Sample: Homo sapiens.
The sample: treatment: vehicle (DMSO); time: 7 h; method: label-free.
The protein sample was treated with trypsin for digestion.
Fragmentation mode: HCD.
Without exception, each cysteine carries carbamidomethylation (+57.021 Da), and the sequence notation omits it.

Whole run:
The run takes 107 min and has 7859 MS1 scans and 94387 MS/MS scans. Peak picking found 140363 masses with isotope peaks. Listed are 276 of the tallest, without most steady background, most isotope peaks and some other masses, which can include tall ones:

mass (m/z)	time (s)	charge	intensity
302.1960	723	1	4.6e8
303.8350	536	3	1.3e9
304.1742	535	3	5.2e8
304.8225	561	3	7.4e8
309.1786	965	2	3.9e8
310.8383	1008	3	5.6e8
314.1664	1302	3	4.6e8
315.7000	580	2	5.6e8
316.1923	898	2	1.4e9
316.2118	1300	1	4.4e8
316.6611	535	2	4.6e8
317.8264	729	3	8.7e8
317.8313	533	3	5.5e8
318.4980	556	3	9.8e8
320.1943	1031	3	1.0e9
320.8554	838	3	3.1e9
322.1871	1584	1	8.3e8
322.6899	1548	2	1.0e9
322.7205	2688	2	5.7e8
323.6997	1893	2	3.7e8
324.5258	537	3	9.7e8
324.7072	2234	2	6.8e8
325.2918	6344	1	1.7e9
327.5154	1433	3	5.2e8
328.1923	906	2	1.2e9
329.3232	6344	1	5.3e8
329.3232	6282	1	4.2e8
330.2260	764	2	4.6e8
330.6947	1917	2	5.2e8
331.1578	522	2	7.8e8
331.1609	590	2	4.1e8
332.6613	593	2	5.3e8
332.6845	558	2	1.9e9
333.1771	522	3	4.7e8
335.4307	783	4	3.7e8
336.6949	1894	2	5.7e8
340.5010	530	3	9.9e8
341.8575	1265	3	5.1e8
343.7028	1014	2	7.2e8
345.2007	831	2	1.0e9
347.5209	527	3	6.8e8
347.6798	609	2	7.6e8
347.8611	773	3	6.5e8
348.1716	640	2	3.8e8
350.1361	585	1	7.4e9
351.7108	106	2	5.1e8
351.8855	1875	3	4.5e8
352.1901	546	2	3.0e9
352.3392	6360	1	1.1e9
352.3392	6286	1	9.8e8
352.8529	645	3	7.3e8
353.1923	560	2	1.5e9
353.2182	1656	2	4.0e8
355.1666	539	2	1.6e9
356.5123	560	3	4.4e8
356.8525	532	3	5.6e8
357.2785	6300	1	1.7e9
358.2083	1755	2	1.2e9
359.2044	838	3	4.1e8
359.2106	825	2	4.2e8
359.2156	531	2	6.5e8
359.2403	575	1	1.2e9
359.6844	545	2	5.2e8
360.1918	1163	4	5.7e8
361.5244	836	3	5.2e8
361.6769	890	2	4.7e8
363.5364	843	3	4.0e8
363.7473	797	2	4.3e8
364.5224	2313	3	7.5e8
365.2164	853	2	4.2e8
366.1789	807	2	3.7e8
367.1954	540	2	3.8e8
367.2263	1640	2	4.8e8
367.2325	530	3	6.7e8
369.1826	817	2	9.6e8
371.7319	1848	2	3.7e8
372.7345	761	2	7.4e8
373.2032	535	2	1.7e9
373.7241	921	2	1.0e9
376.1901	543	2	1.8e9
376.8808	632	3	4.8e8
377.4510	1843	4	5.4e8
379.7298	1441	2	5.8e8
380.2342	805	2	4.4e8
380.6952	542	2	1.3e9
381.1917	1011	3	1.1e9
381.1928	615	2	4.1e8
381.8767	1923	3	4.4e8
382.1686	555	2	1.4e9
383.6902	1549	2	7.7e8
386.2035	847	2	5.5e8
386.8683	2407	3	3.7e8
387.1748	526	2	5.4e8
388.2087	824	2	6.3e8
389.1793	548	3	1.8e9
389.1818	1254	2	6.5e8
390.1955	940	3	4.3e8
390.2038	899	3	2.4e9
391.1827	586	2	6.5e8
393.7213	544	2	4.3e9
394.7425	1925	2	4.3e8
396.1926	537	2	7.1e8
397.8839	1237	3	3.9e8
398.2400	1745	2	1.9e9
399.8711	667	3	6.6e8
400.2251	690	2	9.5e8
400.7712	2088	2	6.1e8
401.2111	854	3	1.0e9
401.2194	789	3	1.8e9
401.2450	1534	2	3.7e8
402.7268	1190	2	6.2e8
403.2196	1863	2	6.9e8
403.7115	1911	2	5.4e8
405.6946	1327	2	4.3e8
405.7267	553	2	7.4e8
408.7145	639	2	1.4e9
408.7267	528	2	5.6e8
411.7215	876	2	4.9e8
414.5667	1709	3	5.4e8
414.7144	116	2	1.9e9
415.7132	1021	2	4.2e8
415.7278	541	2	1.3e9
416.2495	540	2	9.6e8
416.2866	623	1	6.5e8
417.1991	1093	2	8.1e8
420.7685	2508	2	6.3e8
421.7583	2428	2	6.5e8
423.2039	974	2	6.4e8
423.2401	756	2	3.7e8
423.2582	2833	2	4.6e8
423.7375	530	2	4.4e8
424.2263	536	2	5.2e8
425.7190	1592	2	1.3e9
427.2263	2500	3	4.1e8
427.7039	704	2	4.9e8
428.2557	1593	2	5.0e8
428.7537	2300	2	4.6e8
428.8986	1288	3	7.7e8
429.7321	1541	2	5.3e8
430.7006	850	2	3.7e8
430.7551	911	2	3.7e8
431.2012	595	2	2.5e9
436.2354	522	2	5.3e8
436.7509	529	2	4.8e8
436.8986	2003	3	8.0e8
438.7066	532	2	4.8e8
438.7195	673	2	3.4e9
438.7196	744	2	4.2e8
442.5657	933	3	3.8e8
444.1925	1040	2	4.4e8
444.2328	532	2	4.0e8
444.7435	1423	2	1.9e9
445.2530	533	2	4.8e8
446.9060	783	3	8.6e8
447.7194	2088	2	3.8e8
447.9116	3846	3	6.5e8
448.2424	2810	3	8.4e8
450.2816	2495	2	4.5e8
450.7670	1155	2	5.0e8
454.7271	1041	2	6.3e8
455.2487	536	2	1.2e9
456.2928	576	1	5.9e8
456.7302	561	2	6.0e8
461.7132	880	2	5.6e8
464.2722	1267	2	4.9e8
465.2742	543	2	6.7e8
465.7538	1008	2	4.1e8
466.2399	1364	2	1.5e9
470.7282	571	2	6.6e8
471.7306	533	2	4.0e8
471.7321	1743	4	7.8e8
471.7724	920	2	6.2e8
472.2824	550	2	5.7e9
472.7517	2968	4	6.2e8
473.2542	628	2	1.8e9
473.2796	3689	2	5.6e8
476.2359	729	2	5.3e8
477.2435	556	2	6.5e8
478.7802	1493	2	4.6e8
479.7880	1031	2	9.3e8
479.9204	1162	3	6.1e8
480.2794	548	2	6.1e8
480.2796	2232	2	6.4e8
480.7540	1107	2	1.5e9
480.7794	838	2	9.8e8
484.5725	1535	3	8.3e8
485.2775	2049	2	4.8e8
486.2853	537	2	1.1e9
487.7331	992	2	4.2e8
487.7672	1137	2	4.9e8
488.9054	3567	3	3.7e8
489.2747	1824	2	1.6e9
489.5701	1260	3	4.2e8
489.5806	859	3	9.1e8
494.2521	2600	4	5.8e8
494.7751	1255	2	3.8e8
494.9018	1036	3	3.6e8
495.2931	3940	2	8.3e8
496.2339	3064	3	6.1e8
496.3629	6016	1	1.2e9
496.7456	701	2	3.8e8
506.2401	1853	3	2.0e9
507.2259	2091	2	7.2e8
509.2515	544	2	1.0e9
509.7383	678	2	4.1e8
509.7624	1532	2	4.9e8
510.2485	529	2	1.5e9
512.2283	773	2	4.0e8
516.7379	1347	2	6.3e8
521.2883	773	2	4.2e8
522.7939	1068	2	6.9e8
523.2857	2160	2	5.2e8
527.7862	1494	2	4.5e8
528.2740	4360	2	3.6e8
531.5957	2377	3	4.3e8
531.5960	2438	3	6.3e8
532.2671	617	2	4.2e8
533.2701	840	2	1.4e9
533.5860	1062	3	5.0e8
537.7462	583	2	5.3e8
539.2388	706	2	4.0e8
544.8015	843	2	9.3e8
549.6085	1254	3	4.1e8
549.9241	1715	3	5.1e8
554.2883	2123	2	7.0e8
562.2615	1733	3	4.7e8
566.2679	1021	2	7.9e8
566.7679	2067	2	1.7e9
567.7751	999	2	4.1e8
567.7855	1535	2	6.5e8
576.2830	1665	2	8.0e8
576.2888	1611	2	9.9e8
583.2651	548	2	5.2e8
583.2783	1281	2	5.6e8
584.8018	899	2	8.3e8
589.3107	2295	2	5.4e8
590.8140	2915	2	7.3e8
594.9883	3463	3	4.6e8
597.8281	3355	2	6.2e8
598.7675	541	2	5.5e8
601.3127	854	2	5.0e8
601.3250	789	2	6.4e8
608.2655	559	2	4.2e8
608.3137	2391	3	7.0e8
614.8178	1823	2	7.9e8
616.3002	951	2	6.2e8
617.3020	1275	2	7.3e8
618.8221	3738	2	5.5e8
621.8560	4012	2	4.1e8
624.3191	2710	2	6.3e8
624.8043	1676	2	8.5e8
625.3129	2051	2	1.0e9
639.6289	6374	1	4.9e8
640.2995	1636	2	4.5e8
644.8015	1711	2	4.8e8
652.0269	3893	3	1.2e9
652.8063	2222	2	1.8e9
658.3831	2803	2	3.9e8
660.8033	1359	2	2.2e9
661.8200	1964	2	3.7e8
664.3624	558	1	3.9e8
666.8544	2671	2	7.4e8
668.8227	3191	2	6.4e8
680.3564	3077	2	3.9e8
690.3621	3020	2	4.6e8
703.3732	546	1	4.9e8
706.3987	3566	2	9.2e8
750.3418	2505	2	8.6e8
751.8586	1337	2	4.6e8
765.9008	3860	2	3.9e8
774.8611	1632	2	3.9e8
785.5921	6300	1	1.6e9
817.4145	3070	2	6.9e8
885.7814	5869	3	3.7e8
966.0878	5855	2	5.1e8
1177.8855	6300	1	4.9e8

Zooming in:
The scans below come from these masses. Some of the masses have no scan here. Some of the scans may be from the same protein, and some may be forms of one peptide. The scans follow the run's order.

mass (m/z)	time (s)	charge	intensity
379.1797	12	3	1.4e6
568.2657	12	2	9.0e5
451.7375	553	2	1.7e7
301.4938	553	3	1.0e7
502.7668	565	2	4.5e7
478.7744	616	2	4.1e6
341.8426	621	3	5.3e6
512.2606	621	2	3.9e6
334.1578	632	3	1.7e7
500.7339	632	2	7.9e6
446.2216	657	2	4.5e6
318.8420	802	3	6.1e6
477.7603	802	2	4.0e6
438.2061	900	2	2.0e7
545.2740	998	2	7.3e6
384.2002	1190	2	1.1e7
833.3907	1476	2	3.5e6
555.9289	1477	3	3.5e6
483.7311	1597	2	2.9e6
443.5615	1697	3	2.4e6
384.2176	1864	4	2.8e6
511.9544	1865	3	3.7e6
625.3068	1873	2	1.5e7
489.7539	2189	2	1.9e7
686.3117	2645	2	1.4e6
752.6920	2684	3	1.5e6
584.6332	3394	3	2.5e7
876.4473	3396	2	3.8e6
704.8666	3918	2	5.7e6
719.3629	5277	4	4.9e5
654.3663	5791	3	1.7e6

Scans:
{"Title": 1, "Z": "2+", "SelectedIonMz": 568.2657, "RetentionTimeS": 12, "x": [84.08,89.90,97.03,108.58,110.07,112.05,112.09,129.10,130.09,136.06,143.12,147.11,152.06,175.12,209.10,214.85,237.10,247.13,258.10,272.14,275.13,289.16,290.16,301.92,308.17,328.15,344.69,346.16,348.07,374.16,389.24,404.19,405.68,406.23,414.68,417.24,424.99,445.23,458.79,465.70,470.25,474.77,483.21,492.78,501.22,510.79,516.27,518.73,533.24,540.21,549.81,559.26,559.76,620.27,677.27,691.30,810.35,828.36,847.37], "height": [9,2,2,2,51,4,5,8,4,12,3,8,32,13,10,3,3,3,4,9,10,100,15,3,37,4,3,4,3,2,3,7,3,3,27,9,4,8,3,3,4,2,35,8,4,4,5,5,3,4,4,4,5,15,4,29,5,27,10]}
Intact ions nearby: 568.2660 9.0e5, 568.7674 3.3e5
Interpreted peaks: y1 175.12 | y2 289.16 | y3 404.19 | y5 620.27 | y6 691.30 | y7 828.36 | y7(2+) 414.68 | y8(2+) 483.21 | y9(2+) 518.73 | b3 308.17 | b4 445.23 | b5 516.27 | b8 847.37 | y2-NH3 272.14 | y7-H2O 810.35 | y7-H2O(2+) 405.68 | b3-H2O 290.16 | a2 143.12 | a4 417.24 | precursor-H2O(2+) 559.26 | internal AH 209.10 | internal HH-CO 247.13 | internal HH 275.13 | internal AHH 346.16 | immonium H 110.07 | immonium R-NH3 112.09 | precursor-H2O(2+) 13C 559.76
Possible peptides:
  VAHHASEN(deam)NR (prob. 99%)

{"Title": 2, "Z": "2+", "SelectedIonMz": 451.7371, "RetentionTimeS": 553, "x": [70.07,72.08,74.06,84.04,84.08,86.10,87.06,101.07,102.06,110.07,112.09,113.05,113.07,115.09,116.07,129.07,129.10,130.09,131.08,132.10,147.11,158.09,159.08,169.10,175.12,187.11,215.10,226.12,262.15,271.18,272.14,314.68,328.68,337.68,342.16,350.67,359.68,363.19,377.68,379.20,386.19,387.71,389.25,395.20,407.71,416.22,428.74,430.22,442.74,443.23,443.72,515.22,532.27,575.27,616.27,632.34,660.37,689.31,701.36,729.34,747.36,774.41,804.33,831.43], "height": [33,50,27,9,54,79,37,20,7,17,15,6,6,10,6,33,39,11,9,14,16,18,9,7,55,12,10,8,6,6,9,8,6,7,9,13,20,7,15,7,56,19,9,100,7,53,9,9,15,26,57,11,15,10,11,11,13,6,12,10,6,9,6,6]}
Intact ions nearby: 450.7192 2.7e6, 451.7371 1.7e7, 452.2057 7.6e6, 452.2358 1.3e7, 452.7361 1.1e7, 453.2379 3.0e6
Interpreted peaks: y1 132.10 | y4 532.27 | y5 660.37 | y6 774.41 | y6(2+) 387.71 | y7 831.43 | y7(2+) 416.22 | b2 129.07 | b6(2+) 328.68 | b7(2+) 386.19 | y6-NH3(2+) 379.20 | y7-NH3(2+) 407.71 | b7-NH3(2+) 377.68 | a2 101.07 | precursor-H2O(2+) 442.74 | precursor-NH3(2+) 443.23 | immonium E-H2O 84.04 | immonium K-NH3 84.08 | immonium L/I 86.10 | immonium N 87.06 | immonium E 102.06 | immonium R-NH3 112.09
Possible peptides:
  AGNKREDL (prob. 99%)

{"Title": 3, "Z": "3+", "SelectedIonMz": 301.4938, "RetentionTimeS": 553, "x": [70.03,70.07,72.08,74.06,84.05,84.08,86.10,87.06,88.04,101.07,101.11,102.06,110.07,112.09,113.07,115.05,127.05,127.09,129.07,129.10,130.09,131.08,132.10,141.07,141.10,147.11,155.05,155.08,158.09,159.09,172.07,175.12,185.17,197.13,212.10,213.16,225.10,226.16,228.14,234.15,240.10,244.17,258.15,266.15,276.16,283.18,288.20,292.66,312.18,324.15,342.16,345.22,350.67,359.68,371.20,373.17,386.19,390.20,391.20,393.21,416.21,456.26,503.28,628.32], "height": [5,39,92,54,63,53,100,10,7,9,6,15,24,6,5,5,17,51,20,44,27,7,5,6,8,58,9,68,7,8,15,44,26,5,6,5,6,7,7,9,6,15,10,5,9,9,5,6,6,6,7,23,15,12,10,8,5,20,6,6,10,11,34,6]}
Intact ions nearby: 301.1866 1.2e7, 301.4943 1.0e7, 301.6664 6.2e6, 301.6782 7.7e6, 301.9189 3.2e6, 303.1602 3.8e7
The same neutral mass as scan 2, in a different charge state and at about the same time. The peaks in common include that scan's b2, b7(2+), y1 and y7(2+).
Interpreted peaks: y1 132.10 | y7(2+) 416.21 | b2 129.07 | b4 371.20 | b7(2+) 386.19 | b3-H2O 225.10 | a2 101.07 | immonium E-H2O 84.05 | immonium K-NH3 84.08 | immonium L/I 86.10 | immonium N 87.06 | immonium D 88.04 | immonium K 101.11 | immonium E 102.06 | immonium R-NH3 112.09
Possible peptides:
  AGNKREDL (prob. 90%)

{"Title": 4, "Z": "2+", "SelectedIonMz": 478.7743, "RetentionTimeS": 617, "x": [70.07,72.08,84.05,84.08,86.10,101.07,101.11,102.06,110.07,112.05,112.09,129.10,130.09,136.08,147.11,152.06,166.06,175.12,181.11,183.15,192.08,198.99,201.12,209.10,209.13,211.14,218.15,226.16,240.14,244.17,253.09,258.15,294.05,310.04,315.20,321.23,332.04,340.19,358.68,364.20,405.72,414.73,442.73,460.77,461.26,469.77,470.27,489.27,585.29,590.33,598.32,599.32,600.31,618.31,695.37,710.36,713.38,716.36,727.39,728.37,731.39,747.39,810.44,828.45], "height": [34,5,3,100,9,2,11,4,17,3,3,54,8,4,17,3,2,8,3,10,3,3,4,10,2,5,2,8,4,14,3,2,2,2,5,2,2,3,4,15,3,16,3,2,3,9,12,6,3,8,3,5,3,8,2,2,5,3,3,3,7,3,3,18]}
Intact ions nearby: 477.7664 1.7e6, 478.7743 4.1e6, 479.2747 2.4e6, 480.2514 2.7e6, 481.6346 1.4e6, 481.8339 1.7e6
Interpreted peaks: y1 147.11 | y2 244.17 | y5 489.27 | y6 618.31 | y7 731.39 | y8 828.45 | y8(2+) 414.73 | b2 226.16 | b7 713.38 | b8 810.44 | b8(2+) 405.72 | y1-H2O 129.10 | y1-NH3 130.09 | y6-H2O 600.31 | b2-NH3 209.13 | b3-H2O 321.23 | b7-H2O 695.37 | a1 101.11 | precursor-H2O(2+) 469.77 | precursor-NH3(2+) 470.27 | internal PIE 340.19 | internal PIETGS 585.29 | immonium P 70.07 | immonium E-H2O 84.05 | immonium K-NH3 84.08 | immonium L/I 86.10 | immonium E 102.06
Possible peptides:
  KPIETGSPK (prob. 99%)

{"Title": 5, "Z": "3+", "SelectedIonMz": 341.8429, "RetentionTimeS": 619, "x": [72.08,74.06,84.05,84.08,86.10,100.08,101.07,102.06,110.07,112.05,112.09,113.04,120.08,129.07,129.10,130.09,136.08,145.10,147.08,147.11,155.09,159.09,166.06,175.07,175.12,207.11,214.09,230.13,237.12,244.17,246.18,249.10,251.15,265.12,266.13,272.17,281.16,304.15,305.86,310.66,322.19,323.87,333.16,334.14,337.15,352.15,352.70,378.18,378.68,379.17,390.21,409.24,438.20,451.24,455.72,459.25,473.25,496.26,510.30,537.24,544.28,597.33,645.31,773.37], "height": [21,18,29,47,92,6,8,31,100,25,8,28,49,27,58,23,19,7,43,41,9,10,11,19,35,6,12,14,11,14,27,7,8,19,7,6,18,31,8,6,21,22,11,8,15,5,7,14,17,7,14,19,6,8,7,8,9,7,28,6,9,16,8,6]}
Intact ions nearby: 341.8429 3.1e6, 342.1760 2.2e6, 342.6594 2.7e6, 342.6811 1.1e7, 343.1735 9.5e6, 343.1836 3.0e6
Interpreted peaks: y1 175.12 | y2 322.19 | y3 459.25 | y3(2+) 230.13 | y5 645.31 | y6 773.37 | y7(2+) 455.72 | y7(3+) 304.15 | b2 251.15 | y6-H2O(2+) 378.18 | y6-NH3(2+) 378.68 | immonium E-H2O 84.05 | immonium L/I 86.10 | immonium Q 101.07 | immonium E 102.06 | immonium H 110.07 | immonium R-NH3 112.09 | immonium F 120.08
Possible peptides:
  IHQGEHFR (prob. 99%)

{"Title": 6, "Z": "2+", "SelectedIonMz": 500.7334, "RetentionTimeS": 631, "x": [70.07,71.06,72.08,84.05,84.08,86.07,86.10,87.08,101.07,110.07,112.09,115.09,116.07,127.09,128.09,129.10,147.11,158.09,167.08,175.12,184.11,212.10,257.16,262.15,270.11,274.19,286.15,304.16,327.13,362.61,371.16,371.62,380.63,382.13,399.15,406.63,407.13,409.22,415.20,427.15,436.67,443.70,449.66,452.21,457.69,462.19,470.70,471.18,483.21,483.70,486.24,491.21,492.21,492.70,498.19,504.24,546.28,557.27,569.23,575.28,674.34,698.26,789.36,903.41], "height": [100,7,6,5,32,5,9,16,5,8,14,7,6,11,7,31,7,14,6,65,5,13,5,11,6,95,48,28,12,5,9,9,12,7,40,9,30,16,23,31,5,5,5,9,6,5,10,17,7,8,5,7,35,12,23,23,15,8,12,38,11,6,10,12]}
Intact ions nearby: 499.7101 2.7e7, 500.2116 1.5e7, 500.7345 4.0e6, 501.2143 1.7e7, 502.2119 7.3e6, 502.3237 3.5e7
Interpreted peaks: y1 175.12 | y2 262.15 | y3 409.22 | y4 546.28 | y5 674.34 | y6 789.36 | y7 903.41 | y7(2+) 452.21 | b2 212.10 | b3 327.13 | y1-NH3 158.09 | y7-NH3(2+) 443.70 | a2 184.11 | immonium P 70.07 | immonium Q-NH3 84.05 | immonium Q 101.07 | immonium H 110.07 | immonium R-NH3 112.09
Possible peptides:
  PNDQHFSR (prob. 99%)

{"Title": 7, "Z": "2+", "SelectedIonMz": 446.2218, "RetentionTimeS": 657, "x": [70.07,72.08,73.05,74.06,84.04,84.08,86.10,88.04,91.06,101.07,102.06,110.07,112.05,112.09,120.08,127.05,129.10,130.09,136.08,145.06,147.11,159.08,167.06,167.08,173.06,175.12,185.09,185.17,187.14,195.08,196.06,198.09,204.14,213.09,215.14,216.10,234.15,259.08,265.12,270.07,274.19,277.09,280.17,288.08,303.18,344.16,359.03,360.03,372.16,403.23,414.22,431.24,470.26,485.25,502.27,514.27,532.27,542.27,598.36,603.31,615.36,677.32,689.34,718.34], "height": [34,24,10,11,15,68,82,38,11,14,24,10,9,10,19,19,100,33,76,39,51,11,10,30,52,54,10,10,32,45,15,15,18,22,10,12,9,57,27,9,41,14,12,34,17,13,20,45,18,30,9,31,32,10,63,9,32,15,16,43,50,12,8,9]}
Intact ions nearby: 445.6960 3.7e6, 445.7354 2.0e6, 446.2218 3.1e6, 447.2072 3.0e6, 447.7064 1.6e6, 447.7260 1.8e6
Interpreted peaks: y1 175.12 | y2 303.18 | y3 431.24 | y4 502.27 | y5 615.36 | b2 277.09 | y4-NH3 485.25 | b2-CH4SO 213.09 | b2-H2O 259.08 | b3-H2O 372.16 | a1 102.06 | immonium E-H2O 84.04 | immonium L/I 86.10 | immonium Q 101.07 | immonium R-NH3 112.09
Possible peptides:
  EM(ox)IAQQR (prob. 99%)
Apparently also in the isolation window: DGDAEEVR (2+), giving b2 173.06 | y2 274.19 | b3 288.08 | y3 403.23 | y4 532.27 | y5 603.31 | y6 718.34

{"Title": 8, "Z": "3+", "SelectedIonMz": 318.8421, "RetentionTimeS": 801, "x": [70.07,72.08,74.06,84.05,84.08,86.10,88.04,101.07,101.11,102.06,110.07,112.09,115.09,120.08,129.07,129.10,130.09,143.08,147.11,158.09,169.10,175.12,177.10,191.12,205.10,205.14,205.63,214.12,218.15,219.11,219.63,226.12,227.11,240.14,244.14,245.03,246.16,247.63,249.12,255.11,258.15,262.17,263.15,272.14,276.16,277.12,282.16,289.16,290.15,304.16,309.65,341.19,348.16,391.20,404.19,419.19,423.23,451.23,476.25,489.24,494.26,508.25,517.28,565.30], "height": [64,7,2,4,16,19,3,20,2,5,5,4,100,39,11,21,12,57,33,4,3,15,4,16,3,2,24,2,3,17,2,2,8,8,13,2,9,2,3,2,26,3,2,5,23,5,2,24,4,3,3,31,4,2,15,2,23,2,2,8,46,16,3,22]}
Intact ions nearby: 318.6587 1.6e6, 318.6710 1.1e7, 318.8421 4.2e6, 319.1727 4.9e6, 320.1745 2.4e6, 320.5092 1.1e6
Interpreted peaks: y1 175.12 | y2 289.16 | y3 404.19 | y4 517.28 | b2 244.14 | b3 341.19 | b4(2+) 219.63 | y1-NH3 158.09 | y2-NH3 272.14 | b2-NH3 227.11 | internal PPLD 423.23 | immonium P 70.07 | immonium L/I 86.10 | immonium D 88.04 | immonium R-NH3 112.09
Possible peptides:
  SRPPLDNR (prob. 99%)

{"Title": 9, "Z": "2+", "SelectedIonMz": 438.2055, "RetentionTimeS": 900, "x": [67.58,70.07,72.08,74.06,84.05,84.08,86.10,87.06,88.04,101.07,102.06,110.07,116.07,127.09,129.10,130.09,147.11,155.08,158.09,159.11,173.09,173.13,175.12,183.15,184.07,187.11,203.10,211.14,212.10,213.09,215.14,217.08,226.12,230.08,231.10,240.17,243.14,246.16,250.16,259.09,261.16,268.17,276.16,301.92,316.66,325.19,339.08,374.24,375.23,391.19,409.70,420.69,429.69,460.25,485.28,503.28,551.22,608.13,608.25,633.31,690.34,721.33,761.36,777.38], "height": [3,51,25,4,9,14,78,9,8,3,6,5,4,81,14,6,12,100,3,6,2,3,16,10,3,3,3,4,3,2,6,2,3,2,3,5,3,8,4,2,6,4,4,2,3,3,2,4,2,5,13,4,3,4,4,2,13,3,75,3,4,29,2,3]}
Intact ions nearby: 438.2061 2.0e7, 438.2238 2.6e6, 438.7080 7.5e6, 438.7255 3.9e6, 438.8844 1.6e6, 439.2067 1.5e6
Interpreted peaks: y1 175.12 | y3 391.19 | y4 551.22 | y5 608.25 | y6 721.33 | y7(2+) 409.70 | b2 155.08 | b3 268.17 | b4 325.19 | y1-NH3 158.09 | b3-H2O 250.16 | a2 127.09 | a3 240.17 | precursor-NH3(2+) 429.69 | internal PL-CO 183.15 | internal PL 211.14 | internal SE 217.08 | immonium P 70.07 | immonium E-H2O 84.05 | immonium L/I 86.10 | immonium E 102.06
Possible peptides:
  GPLGCSER (prob. 99%)

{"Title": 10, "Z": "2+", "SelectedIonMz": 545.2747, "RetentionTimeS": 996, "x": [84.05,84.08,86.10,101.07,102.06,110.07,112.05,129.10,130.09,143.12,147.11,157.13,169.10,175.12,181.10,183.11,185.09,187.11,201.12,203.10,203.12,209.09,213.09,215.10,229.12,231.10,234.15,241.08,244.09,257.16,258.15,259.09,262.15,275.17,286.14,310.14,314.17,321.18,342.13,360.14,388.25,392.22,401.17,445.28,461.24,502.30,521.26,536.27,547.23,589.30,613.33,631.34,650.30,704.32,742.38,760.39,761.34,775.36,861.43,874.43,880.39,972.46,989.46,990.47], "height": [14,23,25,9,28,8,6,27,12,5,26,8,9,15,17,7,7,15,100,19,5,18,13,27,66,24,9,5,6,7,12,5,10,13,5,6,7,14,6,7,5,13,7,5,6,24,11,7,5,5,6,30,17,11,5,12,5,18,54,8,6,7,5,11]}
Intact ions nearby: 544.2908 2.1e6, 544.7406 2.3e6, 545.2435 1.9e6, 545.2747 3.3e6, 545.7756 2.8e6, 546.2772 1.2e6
Interpreted peaks: y1 147.11 | y2 275.17 | y3 388.25 | y4 445.28 | y5 502.30 | y6 631.34 | y7 760.39 | y8 861.43 | y9 990.47 | b2 229.12 | y1-H2O 129.10 | y1-NH3 130.09 | y2-H2O 257.16 | y2-NH3 258.15 | y6-H2O 613.33 | y7-H2O 742.38 | y9-H2O 972.46 | a2 201.12 | precursor-H2O(2+) 536.27 | internal ET-CO 203.10 | internal ET-H2O 213.09 | internal ET 231.10 | internal EE-H2O 241.08 | internal EGG 244.09 | internal EE 259.09 | internal ETE-H2O 342.13 | internal ETE 360.14 | immonium E-H2O 84.05 | immonium K-NH3 84.08 | immonium L/I 86.10 | immonium Q 101.07 | immonium E 102.06
Possible peptides:
  VETEEGGLQK (prob. 99%)

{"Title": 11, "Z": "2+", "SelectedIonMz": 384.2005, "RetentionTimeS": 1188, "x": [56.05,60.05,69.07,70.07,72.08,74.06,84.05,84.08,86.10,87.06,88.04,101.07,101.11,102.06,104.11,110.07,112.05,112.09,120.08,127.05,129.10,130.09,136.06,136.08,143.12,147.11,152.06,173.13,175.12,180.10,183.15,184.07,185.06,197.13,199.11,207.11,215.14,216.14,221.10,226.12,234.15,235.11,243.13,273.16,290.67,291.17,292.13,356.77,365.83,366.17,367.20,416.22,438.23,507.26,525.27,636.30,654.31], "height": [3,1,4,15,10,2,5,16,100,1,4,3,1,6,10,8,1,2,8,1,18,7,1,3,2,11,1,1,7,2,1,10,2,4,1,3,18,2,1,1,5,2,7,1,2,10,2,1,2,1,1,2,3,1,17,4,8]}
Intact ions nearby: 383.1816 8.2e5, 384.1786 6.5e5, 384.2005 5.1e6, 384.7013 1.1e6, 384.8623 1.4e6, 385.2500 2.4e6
Interpreted peaks: y1 147.11 | y2 234.15 | y3 291.17 | y4 438.23 | y5 525.27 | y6 654.31 | b2 243.13 | y1-H2O 129.10 | y1-NH3 130.09 | y2-H2O 216.14 | y3-H2O 273.16 | y5-H2O 507.26 | y6-H2O 636.30 | a2 215.14 | internal SF-CO 207.11 | internal SF 235.11 | internal SFG 292.13 | immonium S 60.05 | immonium E-H2O 84.05 | immonium K-NH3 84.08 | immonium L/I 86.10 | immonium K 101.11 | immonium E 102.06 | immonium F 120.08
Possible peptides:
  IESFGSK (prob. 99%)

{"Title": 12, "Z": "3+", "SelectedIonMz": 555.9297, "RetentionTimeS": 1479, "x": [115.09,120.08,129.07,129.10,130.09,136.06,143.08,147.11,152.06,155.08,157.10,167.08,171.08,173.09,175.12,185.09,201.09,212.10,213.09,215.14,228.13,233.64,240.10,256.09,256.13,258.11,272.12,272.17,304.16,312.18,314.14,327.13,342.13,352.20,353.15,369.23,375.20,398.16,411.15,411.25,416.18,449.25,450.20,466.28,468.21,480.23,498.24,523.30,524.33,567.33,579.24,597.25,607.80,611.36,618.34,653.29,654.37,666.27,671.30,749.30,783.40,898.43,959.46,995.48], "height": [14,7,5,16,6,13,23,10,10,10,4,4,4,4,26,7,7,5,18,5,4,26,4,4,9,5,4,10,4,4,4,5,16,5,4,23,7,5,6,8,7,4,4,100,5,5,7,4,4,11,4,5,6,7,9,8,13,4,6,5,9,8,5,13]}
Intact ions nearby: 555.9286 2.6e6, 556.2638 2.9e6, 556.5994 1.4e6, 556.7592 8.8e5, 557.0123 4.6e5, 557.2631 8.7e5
Interpreted peaks: y1 175.12 | y2 272.17 | y3 369.23 | y4 466.28 | y4(2+) 233.64 | y5 567.33 | y7 783.40 | y8 898.43 | y9 995.48 | y9(2+) 498.24 | b2 143.08 | b3 272.12 | b5 416.18 | b8 671.30 | y3-NH3 352.20 | y4-NH3 449.25 | b5-H2O 398.16 | b8-H2O 653.29 | a2 115.09 | internal PG 155.08 | internal SP-CO 157.10 | internal SP-H2O 167.08 | internal AE-CO 173.09 | internal SP 185.09 | internal AE 201.09 | internal PD 213.09 | internal AEG-H2O 240.10 | internal PGT 256.13 | internal AEG 258.11 | internal TPD 314.14 | internal PDE 342.13 | internal PGTPD 468.21 | internal PGTPDE 597.25
Possible peptides:
  AAEGSPGTPDESTPPPR (prob. 99%)

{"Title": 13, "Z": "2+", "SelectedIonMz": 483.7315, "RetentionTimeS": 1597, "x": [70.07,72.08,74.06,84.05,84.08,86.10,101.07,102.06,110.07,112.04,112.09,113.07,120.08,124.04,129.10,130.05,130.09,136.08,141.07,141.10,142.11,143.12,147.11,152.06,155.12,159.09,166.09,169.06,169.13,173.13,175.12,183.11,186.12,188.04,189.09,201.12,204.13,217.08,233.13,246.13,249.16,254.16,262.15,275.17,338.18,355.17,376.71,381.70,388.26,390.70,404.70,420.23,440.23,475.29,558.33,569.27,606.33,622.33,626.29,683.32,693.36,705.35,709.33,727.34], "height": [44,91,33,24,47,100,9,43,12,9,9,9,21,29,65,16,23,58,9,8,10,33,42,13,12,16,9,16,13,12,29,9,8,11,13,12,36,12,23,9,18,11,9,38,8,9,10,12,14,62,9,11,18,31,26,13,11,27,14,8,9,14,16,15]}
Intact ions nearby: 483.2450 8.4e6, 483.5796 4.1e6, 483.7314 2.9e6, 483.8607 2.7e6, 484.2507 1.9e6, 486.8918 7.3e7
Interpreted peaks: y1 147.11 | y4 420.23 | y6 606.33 | y7 693.36 | y8(2+) 390.70 | b1 130.05 | y1-H2O 129.10 | y1-NH3 130.09 | y7-H2O(2+) 338.18 | y8-H2O(2+) 381.70 | b2-H2O 169.06 | a1 102.06 | immonium V 72.08 | immonium K-NH3 84.08
Possible peptides:
  (ac)-SGSSSVAAMK (prob. 99%)
Apparently also in the isolation window: RPGEEGTVM(ox)SLAGK (3+), giving y2 204.13 | b2 254.16 | y3 275.17 | y4 388.26 | b4 440.23 | y5 475.29 | b5 569.27 | y6 622.33 | b6 626.29 | b7 727.34

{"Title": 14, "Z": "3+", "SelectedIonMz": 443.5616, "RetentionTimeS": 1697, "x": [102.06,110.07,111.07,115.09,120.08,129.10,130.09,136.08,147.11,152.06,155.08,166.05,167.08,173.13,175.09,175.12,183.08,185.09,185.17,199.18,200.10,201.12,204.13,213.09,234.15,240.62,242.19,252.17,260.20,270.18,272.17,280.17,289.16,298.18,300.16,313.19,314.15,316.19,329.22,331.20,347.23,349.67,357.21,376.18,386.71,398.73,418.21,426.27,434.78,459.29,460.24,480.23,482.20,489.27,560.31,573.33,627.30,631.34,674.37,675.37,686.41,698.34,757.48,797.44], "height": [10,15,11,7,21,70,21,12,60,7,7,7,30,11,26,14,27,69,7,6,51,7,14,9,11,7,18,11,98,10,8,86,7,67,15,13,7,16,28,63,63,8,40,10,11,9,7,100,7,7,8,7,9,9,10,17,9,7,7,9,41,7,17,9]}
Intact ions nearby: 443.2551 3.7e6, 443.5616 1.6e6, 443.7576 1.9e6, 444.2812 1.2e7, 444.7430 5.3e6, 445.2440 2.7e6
Interpreted peaks: y1 147.11 | y2 204.13 | y4 376.18 | y5 489.27 | y6 560.31 | y7 631.34 | b4 480.23 | b4(2+) 240.62 | b5 627.30 | b5(2+) 314.15 | b6 698.34 | b6(2+) 349.67 | y1-H2O 129.10 | y1-NH3 130.09 | immonium E 102.06 | immonium H 110.07 | immonium F 120.08
Possible peptides:
  RHEGFAAALGDGK (prob. 99%)

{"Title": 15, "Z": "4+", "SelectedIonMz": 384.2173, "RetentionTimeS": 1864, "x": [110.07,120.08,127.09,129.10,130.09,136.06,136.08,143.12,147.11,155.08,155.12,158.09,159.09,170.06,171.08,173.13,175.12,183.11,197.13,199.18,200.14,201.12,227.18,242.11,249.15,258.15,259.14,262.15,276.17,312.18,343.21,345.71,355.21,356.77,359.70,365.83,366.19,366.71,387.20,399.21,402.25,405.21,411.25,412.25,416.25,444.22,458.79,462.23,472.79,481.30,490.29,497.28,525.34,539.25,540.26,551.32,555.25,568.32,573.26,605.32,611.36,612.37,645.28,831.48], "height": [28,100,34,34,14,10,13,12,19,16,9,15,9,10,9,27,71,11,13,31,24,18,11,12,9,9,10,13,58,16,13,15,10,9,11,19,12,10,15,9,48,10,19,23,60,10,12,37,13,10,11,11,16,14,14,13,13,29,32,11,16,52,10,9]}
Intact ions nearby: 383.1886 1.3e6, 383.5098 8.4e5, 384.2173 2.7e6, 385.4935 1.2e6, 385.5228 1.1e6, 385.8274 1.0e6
Interpreted peaks: y1 175.12 | y2 276.17 | y3 405.21 | y4 462.23 | b2 227.18 | b6(2+) 366.71 | b7 831.48 | b7(2+) 416.25 | b8(2+) 472.79 | y1-NH3 158.09 | y2-NH3 259.14 | y3-H2O 387.20 | y4-H2O 444.22 | y5-NH3 573.26 | a2 199.18 | internal HRPV 490.29 | immonium H 110.07
Possible peptides:
  LLDHRPVIQGETR (prob. 99%)

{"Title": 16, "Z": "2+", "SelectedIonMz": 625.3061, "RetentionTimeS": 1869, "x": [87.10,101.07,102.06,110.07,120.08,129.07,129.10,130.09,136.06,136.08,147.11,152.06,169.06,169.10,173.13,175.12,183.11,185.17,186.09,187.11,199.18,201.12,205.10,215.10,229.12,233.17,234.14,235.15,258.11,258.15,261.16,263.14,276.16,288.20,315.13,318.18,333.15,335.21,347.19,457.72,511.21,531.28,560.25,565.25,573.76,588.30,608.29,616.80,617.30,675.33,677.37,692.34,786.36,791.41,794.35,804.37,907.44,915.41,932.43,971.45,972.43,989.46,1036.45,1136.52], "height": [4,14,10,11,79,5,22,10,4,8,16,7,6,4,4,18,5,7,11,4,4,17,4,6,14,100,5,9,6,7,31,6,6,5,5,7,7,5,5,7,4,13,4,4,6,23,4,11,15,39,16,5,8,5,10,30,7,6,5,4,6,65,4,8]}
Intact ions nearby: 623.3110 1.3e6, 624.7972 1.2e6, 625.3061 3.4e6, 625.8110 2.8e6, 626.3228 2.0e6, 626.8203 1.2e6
Interpreted peaks: y1 147.11 | y2 276.16 | y3 347.19 | y5 531.28 | y6 588.30 | y7 675.33 | y8 804.37 | y9 932.43 | y10 989.46 | y11 1136.52 | b2 261.16 | b3 318.18 | y1-H2O 129.10 | y1-NH3 130.09 | y2-H2O 258.15 | y8-H2O 786.36 | y9-NH3 915.41 | y9-H2O(2+) 457.72 | y10-H2O 971.45 | y10-NH3 972.43 | a2 233.17 | internal GQ 186.09 | internal FG 205.10 | internal QE 258.11 | internal GQE 315.13 | immonium Q 101.07 | immonium E 102.06 | immonium F 120.08
Possible peptides:
  LFGQESGPSAEK (prob. 99%)

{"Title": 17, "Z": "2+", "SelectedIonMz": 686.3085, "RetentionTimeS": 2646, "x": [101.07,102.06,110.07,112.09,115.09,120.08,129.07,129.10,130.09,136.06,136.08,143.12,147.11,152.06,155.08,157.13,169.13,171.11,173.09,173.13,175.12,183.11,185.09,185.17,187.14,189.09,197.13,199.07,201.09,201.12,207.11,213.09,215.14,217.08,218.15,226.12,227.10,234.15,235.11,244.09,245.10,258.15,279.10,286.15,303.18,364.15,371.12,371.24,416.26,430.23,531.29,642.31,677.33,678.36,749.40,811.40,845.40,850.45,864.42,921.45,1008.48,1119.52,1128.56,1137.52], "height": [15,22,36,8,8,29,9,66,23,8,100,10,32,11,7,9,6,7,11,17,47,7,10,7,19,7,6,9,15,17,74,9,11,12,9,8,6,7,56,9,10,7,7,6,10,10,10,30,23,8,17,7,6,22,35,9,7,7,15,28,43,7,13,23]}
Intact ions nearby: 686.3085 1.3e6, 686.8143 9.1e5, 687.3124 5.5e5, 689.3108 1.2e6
Interpreted peaks: y1 175.12 | y2 303.18 | y3 416.26 | y4 531.29 | y5 678.36 | y6 749.40 | y7 864.42 | y8 921.45 | y9 1008.48 | y10 1137.52 | b2 235.11 | b3 364.15 | y2-NH3 286.15 | y10-H2O 1119.52 | a2 207.11 | internal AE-CO 173.09 | internal ES-CO 189.09 | internal ES-H2O 199.07 | internal AE 201.09 | internal ES 217.08 | internal GDA 244.09 | immonium Q 101.07 | immonium E 102.06 | immonium R-NH3 112.09 | immonium F 120.08 | immonium Y 136.08
Possible peptides:
  YAESGDAFDIQR (prob. 90%)

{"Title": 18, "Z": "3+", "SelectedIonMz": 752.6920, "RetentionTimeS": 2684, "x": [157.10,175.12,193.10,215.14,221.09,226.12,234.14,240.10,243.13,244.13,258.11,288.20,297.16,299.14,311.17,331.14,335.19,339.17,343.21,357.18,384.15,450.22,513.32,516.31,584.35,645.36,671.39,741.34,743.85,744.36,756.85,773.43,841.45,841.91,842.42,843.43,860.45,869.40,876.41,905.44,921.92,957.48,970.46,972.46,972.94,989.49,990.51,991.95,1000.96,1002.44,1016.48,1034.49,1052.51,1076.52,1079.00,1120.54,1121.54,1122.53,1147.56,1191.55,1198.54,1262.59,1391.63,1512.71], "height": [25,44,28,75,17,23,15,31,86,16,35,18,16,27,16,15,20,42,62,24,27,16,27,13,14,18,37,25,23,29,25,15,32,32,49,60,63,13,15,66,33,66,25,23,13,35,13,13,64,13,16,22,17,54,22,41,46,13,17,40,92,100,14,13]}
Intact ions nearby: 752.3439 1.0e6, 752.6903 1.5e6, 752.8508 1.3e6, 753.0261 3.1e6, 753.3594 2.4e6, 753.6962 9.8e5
Interpreted peaks: y2 234.14 | y3 335.19 | y4 450.22 | y6 741.34 | y7 869.40 | y8 970.46 | y10 1198.54 | y13 1512.71 | y13(2+) 756.85 | y15(2+) 841.91 | y16(2+) 921.92 | y17(2+) 972.46 | y18(2+) 1000.96 | y20(2+) 1079.00 | b2 157.10 | y18-H2O(2+) 991.95 | internal CGI 331.14 | internal GIAD 357.18
Possible peptides:
  VGVGTCGIADKPMTQYQDTSK (prob. 99%)

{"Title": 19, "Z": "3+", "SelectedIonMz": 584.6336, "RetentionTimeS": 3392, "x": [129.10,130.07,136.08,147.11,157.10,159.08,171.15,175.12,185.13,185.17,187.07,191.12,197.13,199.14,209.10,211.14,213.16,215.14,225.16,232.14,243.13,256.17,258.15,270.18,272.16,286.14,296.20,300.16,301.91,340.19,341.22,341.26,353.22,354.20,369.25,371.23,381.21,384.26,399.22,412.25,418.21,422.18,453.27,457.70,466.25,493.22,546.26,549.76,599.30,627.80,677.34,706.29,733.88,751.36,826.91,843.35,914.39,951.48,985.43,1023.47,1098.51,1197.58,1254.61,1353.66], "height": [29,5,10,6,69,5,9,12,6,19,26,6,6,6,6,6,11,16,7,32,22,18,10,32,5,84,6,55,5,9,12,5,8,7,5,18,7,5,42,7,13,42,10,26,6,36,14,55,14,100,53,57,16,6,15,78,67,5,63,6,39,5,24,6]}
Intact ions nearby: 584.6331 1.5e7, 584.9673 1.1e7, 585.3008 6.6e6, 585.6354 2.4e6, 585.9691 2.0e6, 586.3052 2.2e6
Interpreted peaks: y1 175.12 | y2 232.14 | y4 418.21 | y5 546.26 | y6 706.29 | y7 843.35 | y7(2+) 422.18 | y8 914.39 | y8(2+) 457.70 | y9 985.43 | y9(2+) 493.22 | y10 1098.51 | y10(2+) 549.76 | y11 1197.58 | y11(2+) 599.30 | y12 1254.61 | y12(2+) 627.80 | y13(2+) 677.34 | y14(2+) 733.88 | y16(2+) 826.91 | b2 157.10 | b3 286.14 | b4 399.22 | b4-H2O 381.21 | a2 129.10 | a3 258.15 | a4 371.23 | internal GE-CO 159.08 | internal LA 185.13 | internal LV-CO 185.17 | internal GE 187.07 | internal AH 209.10 | internal LV 213.16 | internal EL-CO 215.14 | internal EL 243.13 | internal VGV 256.17 | internal LVG 270.18 | internal GEL 300.16 | internal GVLA 341.22 | internal LVGV 369.25
Possible peptides:
  VGELVGVLAAHCQGEGR (prob. 99%)

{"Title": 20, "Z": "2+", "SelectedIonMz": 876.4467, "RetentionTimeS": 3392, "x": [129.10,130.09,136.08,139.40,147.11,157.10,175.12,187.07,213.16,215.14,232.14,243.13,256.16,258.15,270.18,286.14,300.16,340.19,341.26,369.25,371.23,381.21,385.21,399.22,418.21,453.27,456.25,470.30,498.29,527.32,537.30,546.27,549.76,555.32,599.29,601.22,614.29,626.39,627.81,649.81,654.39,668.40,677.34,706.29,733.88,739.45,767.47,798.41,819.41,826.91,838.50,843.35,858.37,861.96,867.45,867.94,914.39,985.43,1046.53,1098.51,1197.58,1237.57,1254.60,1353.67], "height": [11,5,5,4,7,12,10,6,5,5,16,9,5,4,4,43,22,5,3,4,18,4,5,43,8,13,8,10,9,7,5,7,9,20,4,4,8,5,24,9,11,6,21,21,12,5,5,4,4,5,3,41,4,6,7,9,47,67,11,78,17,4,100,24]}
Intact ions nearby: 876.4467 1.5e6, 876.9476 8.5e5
The same neutral mass as scan 19, in a different charge state and at about the same time. Recurring here: scan 19's y10(2+), y11, y11(2+), y12, y12(2+), y13(2+), y14(2+) and y16(2+).
Interpreted peaks: y1 175.12 | y2 232.14 | y4 418.21 | y5 546.27 | y6 706.29 | y7 843.35 | y8 914.39 | y9 985.43 | y10 1098.51 | y10(2+) 549.76 | y11 1197.58 | y11(2+) 599.29 | y12 1254.60 | y12(2+) 627.81 | y13 1353.67 | y13(2+) 677.34 | y14(2+) 733.88 | y15(2+) 798.41 | y16(2+) 826.91 | b2 157.10 | b3 286.14 | b4 399.22 | b5 498.29 | b6 555.32 | b7 654.39 | b8 767.47 | b9 838.50 | y12-NH3 1237.57 | b4-H2O 381.21 | b6-H2O 537.30 | a2 129.10 | a3 258.15 | a4 371.23 | a5 470.30 | a6 527.32 | a7 626.39 | precursor-H2O(2+) 867.45 | precursor-NH3(2+) 867.94 | internal GE 187.07 | internal LV 213.16 | internal EL-CO 215.14 | internal EL 243.13 | internal VGV 256.16 | internal LVG 270.18 | internal GEL 300.16 | internal LVGV 369.25
Possible peptides:
  VGELVGVLAAHCQGEGR (prob. 99%)

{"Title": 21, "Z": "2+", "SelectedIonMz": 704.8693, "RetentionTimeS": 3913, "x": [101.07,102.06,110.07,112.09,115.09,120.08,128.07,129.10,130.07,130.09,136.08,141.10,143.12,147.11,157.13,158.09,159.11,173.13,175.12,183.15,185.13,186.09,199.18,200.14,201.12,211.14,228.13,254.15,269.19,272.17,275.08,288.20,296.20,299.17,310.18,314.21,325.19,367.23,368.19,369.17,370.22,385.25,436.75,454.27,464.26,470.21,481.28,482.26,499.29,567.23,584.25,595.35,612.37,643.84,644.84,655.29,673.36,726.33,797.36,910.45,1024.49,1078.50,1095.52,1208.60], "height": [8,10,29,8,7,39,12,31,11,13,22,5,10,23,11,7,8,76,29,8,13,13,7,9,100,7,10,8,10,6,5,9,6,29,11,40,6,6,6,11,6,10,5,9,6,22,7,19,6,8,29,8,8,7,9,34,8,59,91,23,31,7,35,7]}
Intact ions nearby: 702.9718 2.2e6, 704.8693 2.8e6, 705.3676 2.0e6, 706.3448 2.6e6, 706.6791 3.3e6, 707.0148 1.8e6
Interpreted peaks: y1 147.11 | y2 310.18 | y3 470.21 | y4 584.25 | y5 655.29 | y6 726.33 | y7 797.36 | y8 910.45 | y9 1024.49 | y10 1095.52 | b2 201.12 | b3 314.21 | b4 385.25 | b5 499.29 | b6 612.37 | y1-H2O 129.10 | y1-NH3 130.09 | y4-NH3 567.23 | y10-NH3 1078.50 | b3-H2O 296.20 | b4-H2O 367.23 | b5-H2O 481.28 | b5-NH3 482.26 | b6-NH3 595.35 | a2 173.13 | internal IA-CO 157.13 | internal AN-CO 158.09 | internal IA 185.13 | internal AN 186.09 | internal NL-CO 200.14 | internal NL 228.13 | internal NC 275.08 | internal IAN 299.17 | immonium Y 136.08
Possible peptides:
  SLIANLAAANCYK (prob. 99%)

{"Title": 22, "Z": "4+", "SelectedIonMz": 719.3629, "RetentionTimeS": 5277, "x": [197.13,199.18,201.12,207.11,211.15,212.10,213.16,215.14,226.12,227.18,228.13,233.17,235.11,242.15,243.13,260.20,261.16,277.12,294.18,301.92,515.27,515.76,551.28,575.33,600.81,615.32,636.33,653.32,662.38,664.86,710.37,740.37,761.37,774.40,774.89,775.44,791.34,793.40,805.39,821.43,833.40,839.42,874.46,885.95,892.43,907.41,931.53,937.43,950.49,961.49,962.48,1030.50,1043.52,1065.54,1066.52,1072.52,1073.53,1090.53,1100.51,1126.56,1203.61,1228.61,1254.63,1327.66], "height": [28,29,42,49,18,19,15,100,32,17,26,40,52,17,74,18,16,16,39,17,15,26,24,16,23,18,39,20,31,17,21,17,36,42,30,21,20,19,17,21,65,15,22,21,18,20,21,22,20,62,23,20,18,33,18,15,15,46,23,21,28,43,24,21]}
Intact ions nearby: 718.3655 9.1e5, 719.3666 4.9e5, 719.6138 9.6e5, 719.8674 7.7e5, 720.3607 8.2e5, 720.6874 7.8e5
Interpreted peaks: y4 575.33 | y7 950.49 | y8 1065.54 | y9 1228.61 | y10 1327.66 | y18(2+) 1073.53 | b2 243.13 | b9 1030.50 | b9(2+) 515.76 | b10(2+) 551.28 | b11(2+) 600.81 | b12(2+) 636.33 | b14(2+) 774.40 | y12-H2O(2+) 793.40 | a2 215.14 | internal AVA 242.15
Possible peptides:
  LELVHHGPM(ox)AVAFEVYDDFLHYKK (prob. 90%)

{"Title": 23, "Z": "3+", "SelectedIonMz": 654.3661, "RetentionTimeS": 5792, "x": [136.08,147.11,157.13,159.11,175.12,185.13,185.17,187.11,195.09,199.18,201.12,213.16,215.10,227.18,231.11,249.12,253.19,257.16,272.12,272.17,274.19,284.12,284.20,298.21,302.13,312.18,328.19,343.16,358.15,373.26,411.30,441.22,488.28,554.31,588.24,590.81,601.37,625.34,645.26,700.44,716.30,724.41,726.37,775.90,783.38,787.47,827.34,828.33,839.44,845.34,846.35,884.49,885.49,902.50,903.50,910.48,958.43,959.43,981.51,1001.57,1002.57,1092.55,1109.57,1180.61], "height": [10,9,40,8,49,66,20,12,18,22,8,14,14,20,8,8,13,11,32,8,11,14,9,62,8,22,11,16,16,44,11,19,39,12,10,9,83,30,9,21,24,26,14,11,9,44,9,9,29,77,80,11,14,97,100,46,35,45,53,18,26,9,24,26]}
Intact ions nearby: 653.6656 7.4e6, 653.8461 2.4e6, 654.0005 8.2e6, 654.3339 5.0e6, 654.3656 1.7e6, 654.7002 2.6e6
Interpreted peaks: y1 175.12 | y2 312.18 | y3 441.22 | y4 554.31 | y5 625.34 | y6 724.41 | y7 839.44 | y8 910.48 | y9 981.51 | y10 1109.57 | y11 1180.61 | y11(2+) 590.81 | y14(2+) 726.37 | y15(2+) 775.90 | b2 185.13 | b3 298.21 | b4 411.30 | y10-NH3 1092.55 | a2 157.13 | internal VGD 272.12 | internal VAI 284.20 | internal GDVA 343.16
Possible peptides:
  ALLLVGDVAQAADVAIEHR (prob. 99%)
Apparently also in the isolation window: GHYTEGAELVDSVLDVVR (3+), giving b2 195.09 | y2 274.19 | b3 358.15 | y3 373.26 | y4 488.28 | b5 588.24 | y5 601.37 | b6 645.26 | y6 700.44 | b7 716.30 | y7 787.47 | b8 845.34 | y8 902.50 | b9 958.43 | y9 1001.57

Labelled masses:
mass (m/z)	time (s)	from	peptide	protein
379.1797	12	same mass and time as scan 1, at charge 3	VAHHASEN(deam)NR	ADK
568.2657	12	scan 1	VAHHASEN(deam)NR	ADK
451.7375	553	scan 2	AGNKREDL	MESD
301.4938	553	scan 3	AGNKREDL	MESD
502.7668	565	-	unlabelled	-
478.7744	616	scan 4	KPIETGSPK	SRSF11
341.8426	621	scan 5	IHQGEHFR	USP7
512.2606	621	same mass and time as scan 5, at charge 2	IHQGEHFR	USP7
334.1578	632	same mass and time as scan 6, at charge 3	PNDQHFSR	IGF2R
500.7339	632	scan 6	PNDQHFSR	IGF2R
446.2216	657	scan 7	EM(ox)IAQQR	SMNDC1
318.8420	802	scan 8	SRPPLDNR	MYO1G
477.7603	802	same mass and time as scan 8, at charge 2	SRPPLDNR	MYO1G
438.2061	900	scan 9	GPLGCSER	IGF2R
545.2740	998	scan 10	VETEEGGLQK	MYO1G
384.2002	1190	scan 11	IESFGSK	PPIF
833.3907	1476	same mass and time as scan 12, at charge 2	AAEGSPGTPDESTPPPR	MESD
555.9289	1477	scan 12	AAEGSPGTPDESTPPPR	MESD
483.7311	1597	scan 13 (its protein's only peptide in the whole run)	(ac)-SGSSSVAAMK	GNG5 (rests on one peptide)
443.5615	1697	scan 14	RHEGFAAALGDGK	MRPL20
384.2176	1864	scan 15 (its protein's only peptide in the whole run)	LLDHRPVIQGETR	BLOC1S5 (rests on one peptide)
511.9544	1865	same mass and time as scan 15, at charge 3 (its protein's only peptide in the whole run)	LLDHRPVIQGETR	BLOC1S5 (rests on one peptide)
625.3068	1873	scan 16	LFGQESGPSAEK	FUNDC2
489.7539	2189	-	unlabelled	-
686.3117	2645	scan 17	YAESGDAFDIQR	TBXAS1
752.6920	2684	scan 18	VGVGTCGIADKPMTQYQDTSK	SMNDC1
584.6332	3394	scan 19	VGELVGVLAAHCQGEGR	MYO1G
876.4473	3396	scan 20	VGELVGVLAAHCQGEGR	MYO1G
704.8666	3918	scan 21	SLIANLAAANCYK	ADK
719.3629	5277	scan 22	LELVHHGPM(ox)AVAFEVYDDFLHYKK	CTSC
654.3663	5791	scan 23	ALLLVGDVAQAADVAIEHR	VPS16

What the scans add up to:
- Scans 1 and 21: 2 peptides of Adenosine kinase (ADK, P55263). These scans cover residues 150-162 and 199-208 of its 362 residues.
- Scans 2, 3 and 12: 2 peptides of LRP chaperone MESD (MESD, Q14696). These scans cover residues 33-49 and 227-234 of its 234 residues.
- Scans 6 and 9: 2 peptides of Cation-independent mannose-6-phosphate receptor (IGF2R, P11717). These scans cover residues 2035-2042 and 2198-2205 of its 2491 residues.
- Scans 7 and 18: 2 peptides of Survival of motor neuron-related-splicing factor 30 (SMNDC1, O75940). These scans cover residues 144-150 and 209-229 of its 238 residues.
- Scans 8, 10, 19 and 20: 3 peptides of Unconventional myosin-Ig (MYO1G, B0I1T2). These scans cover residues 288-297 and 946-970 of its 1018 residues.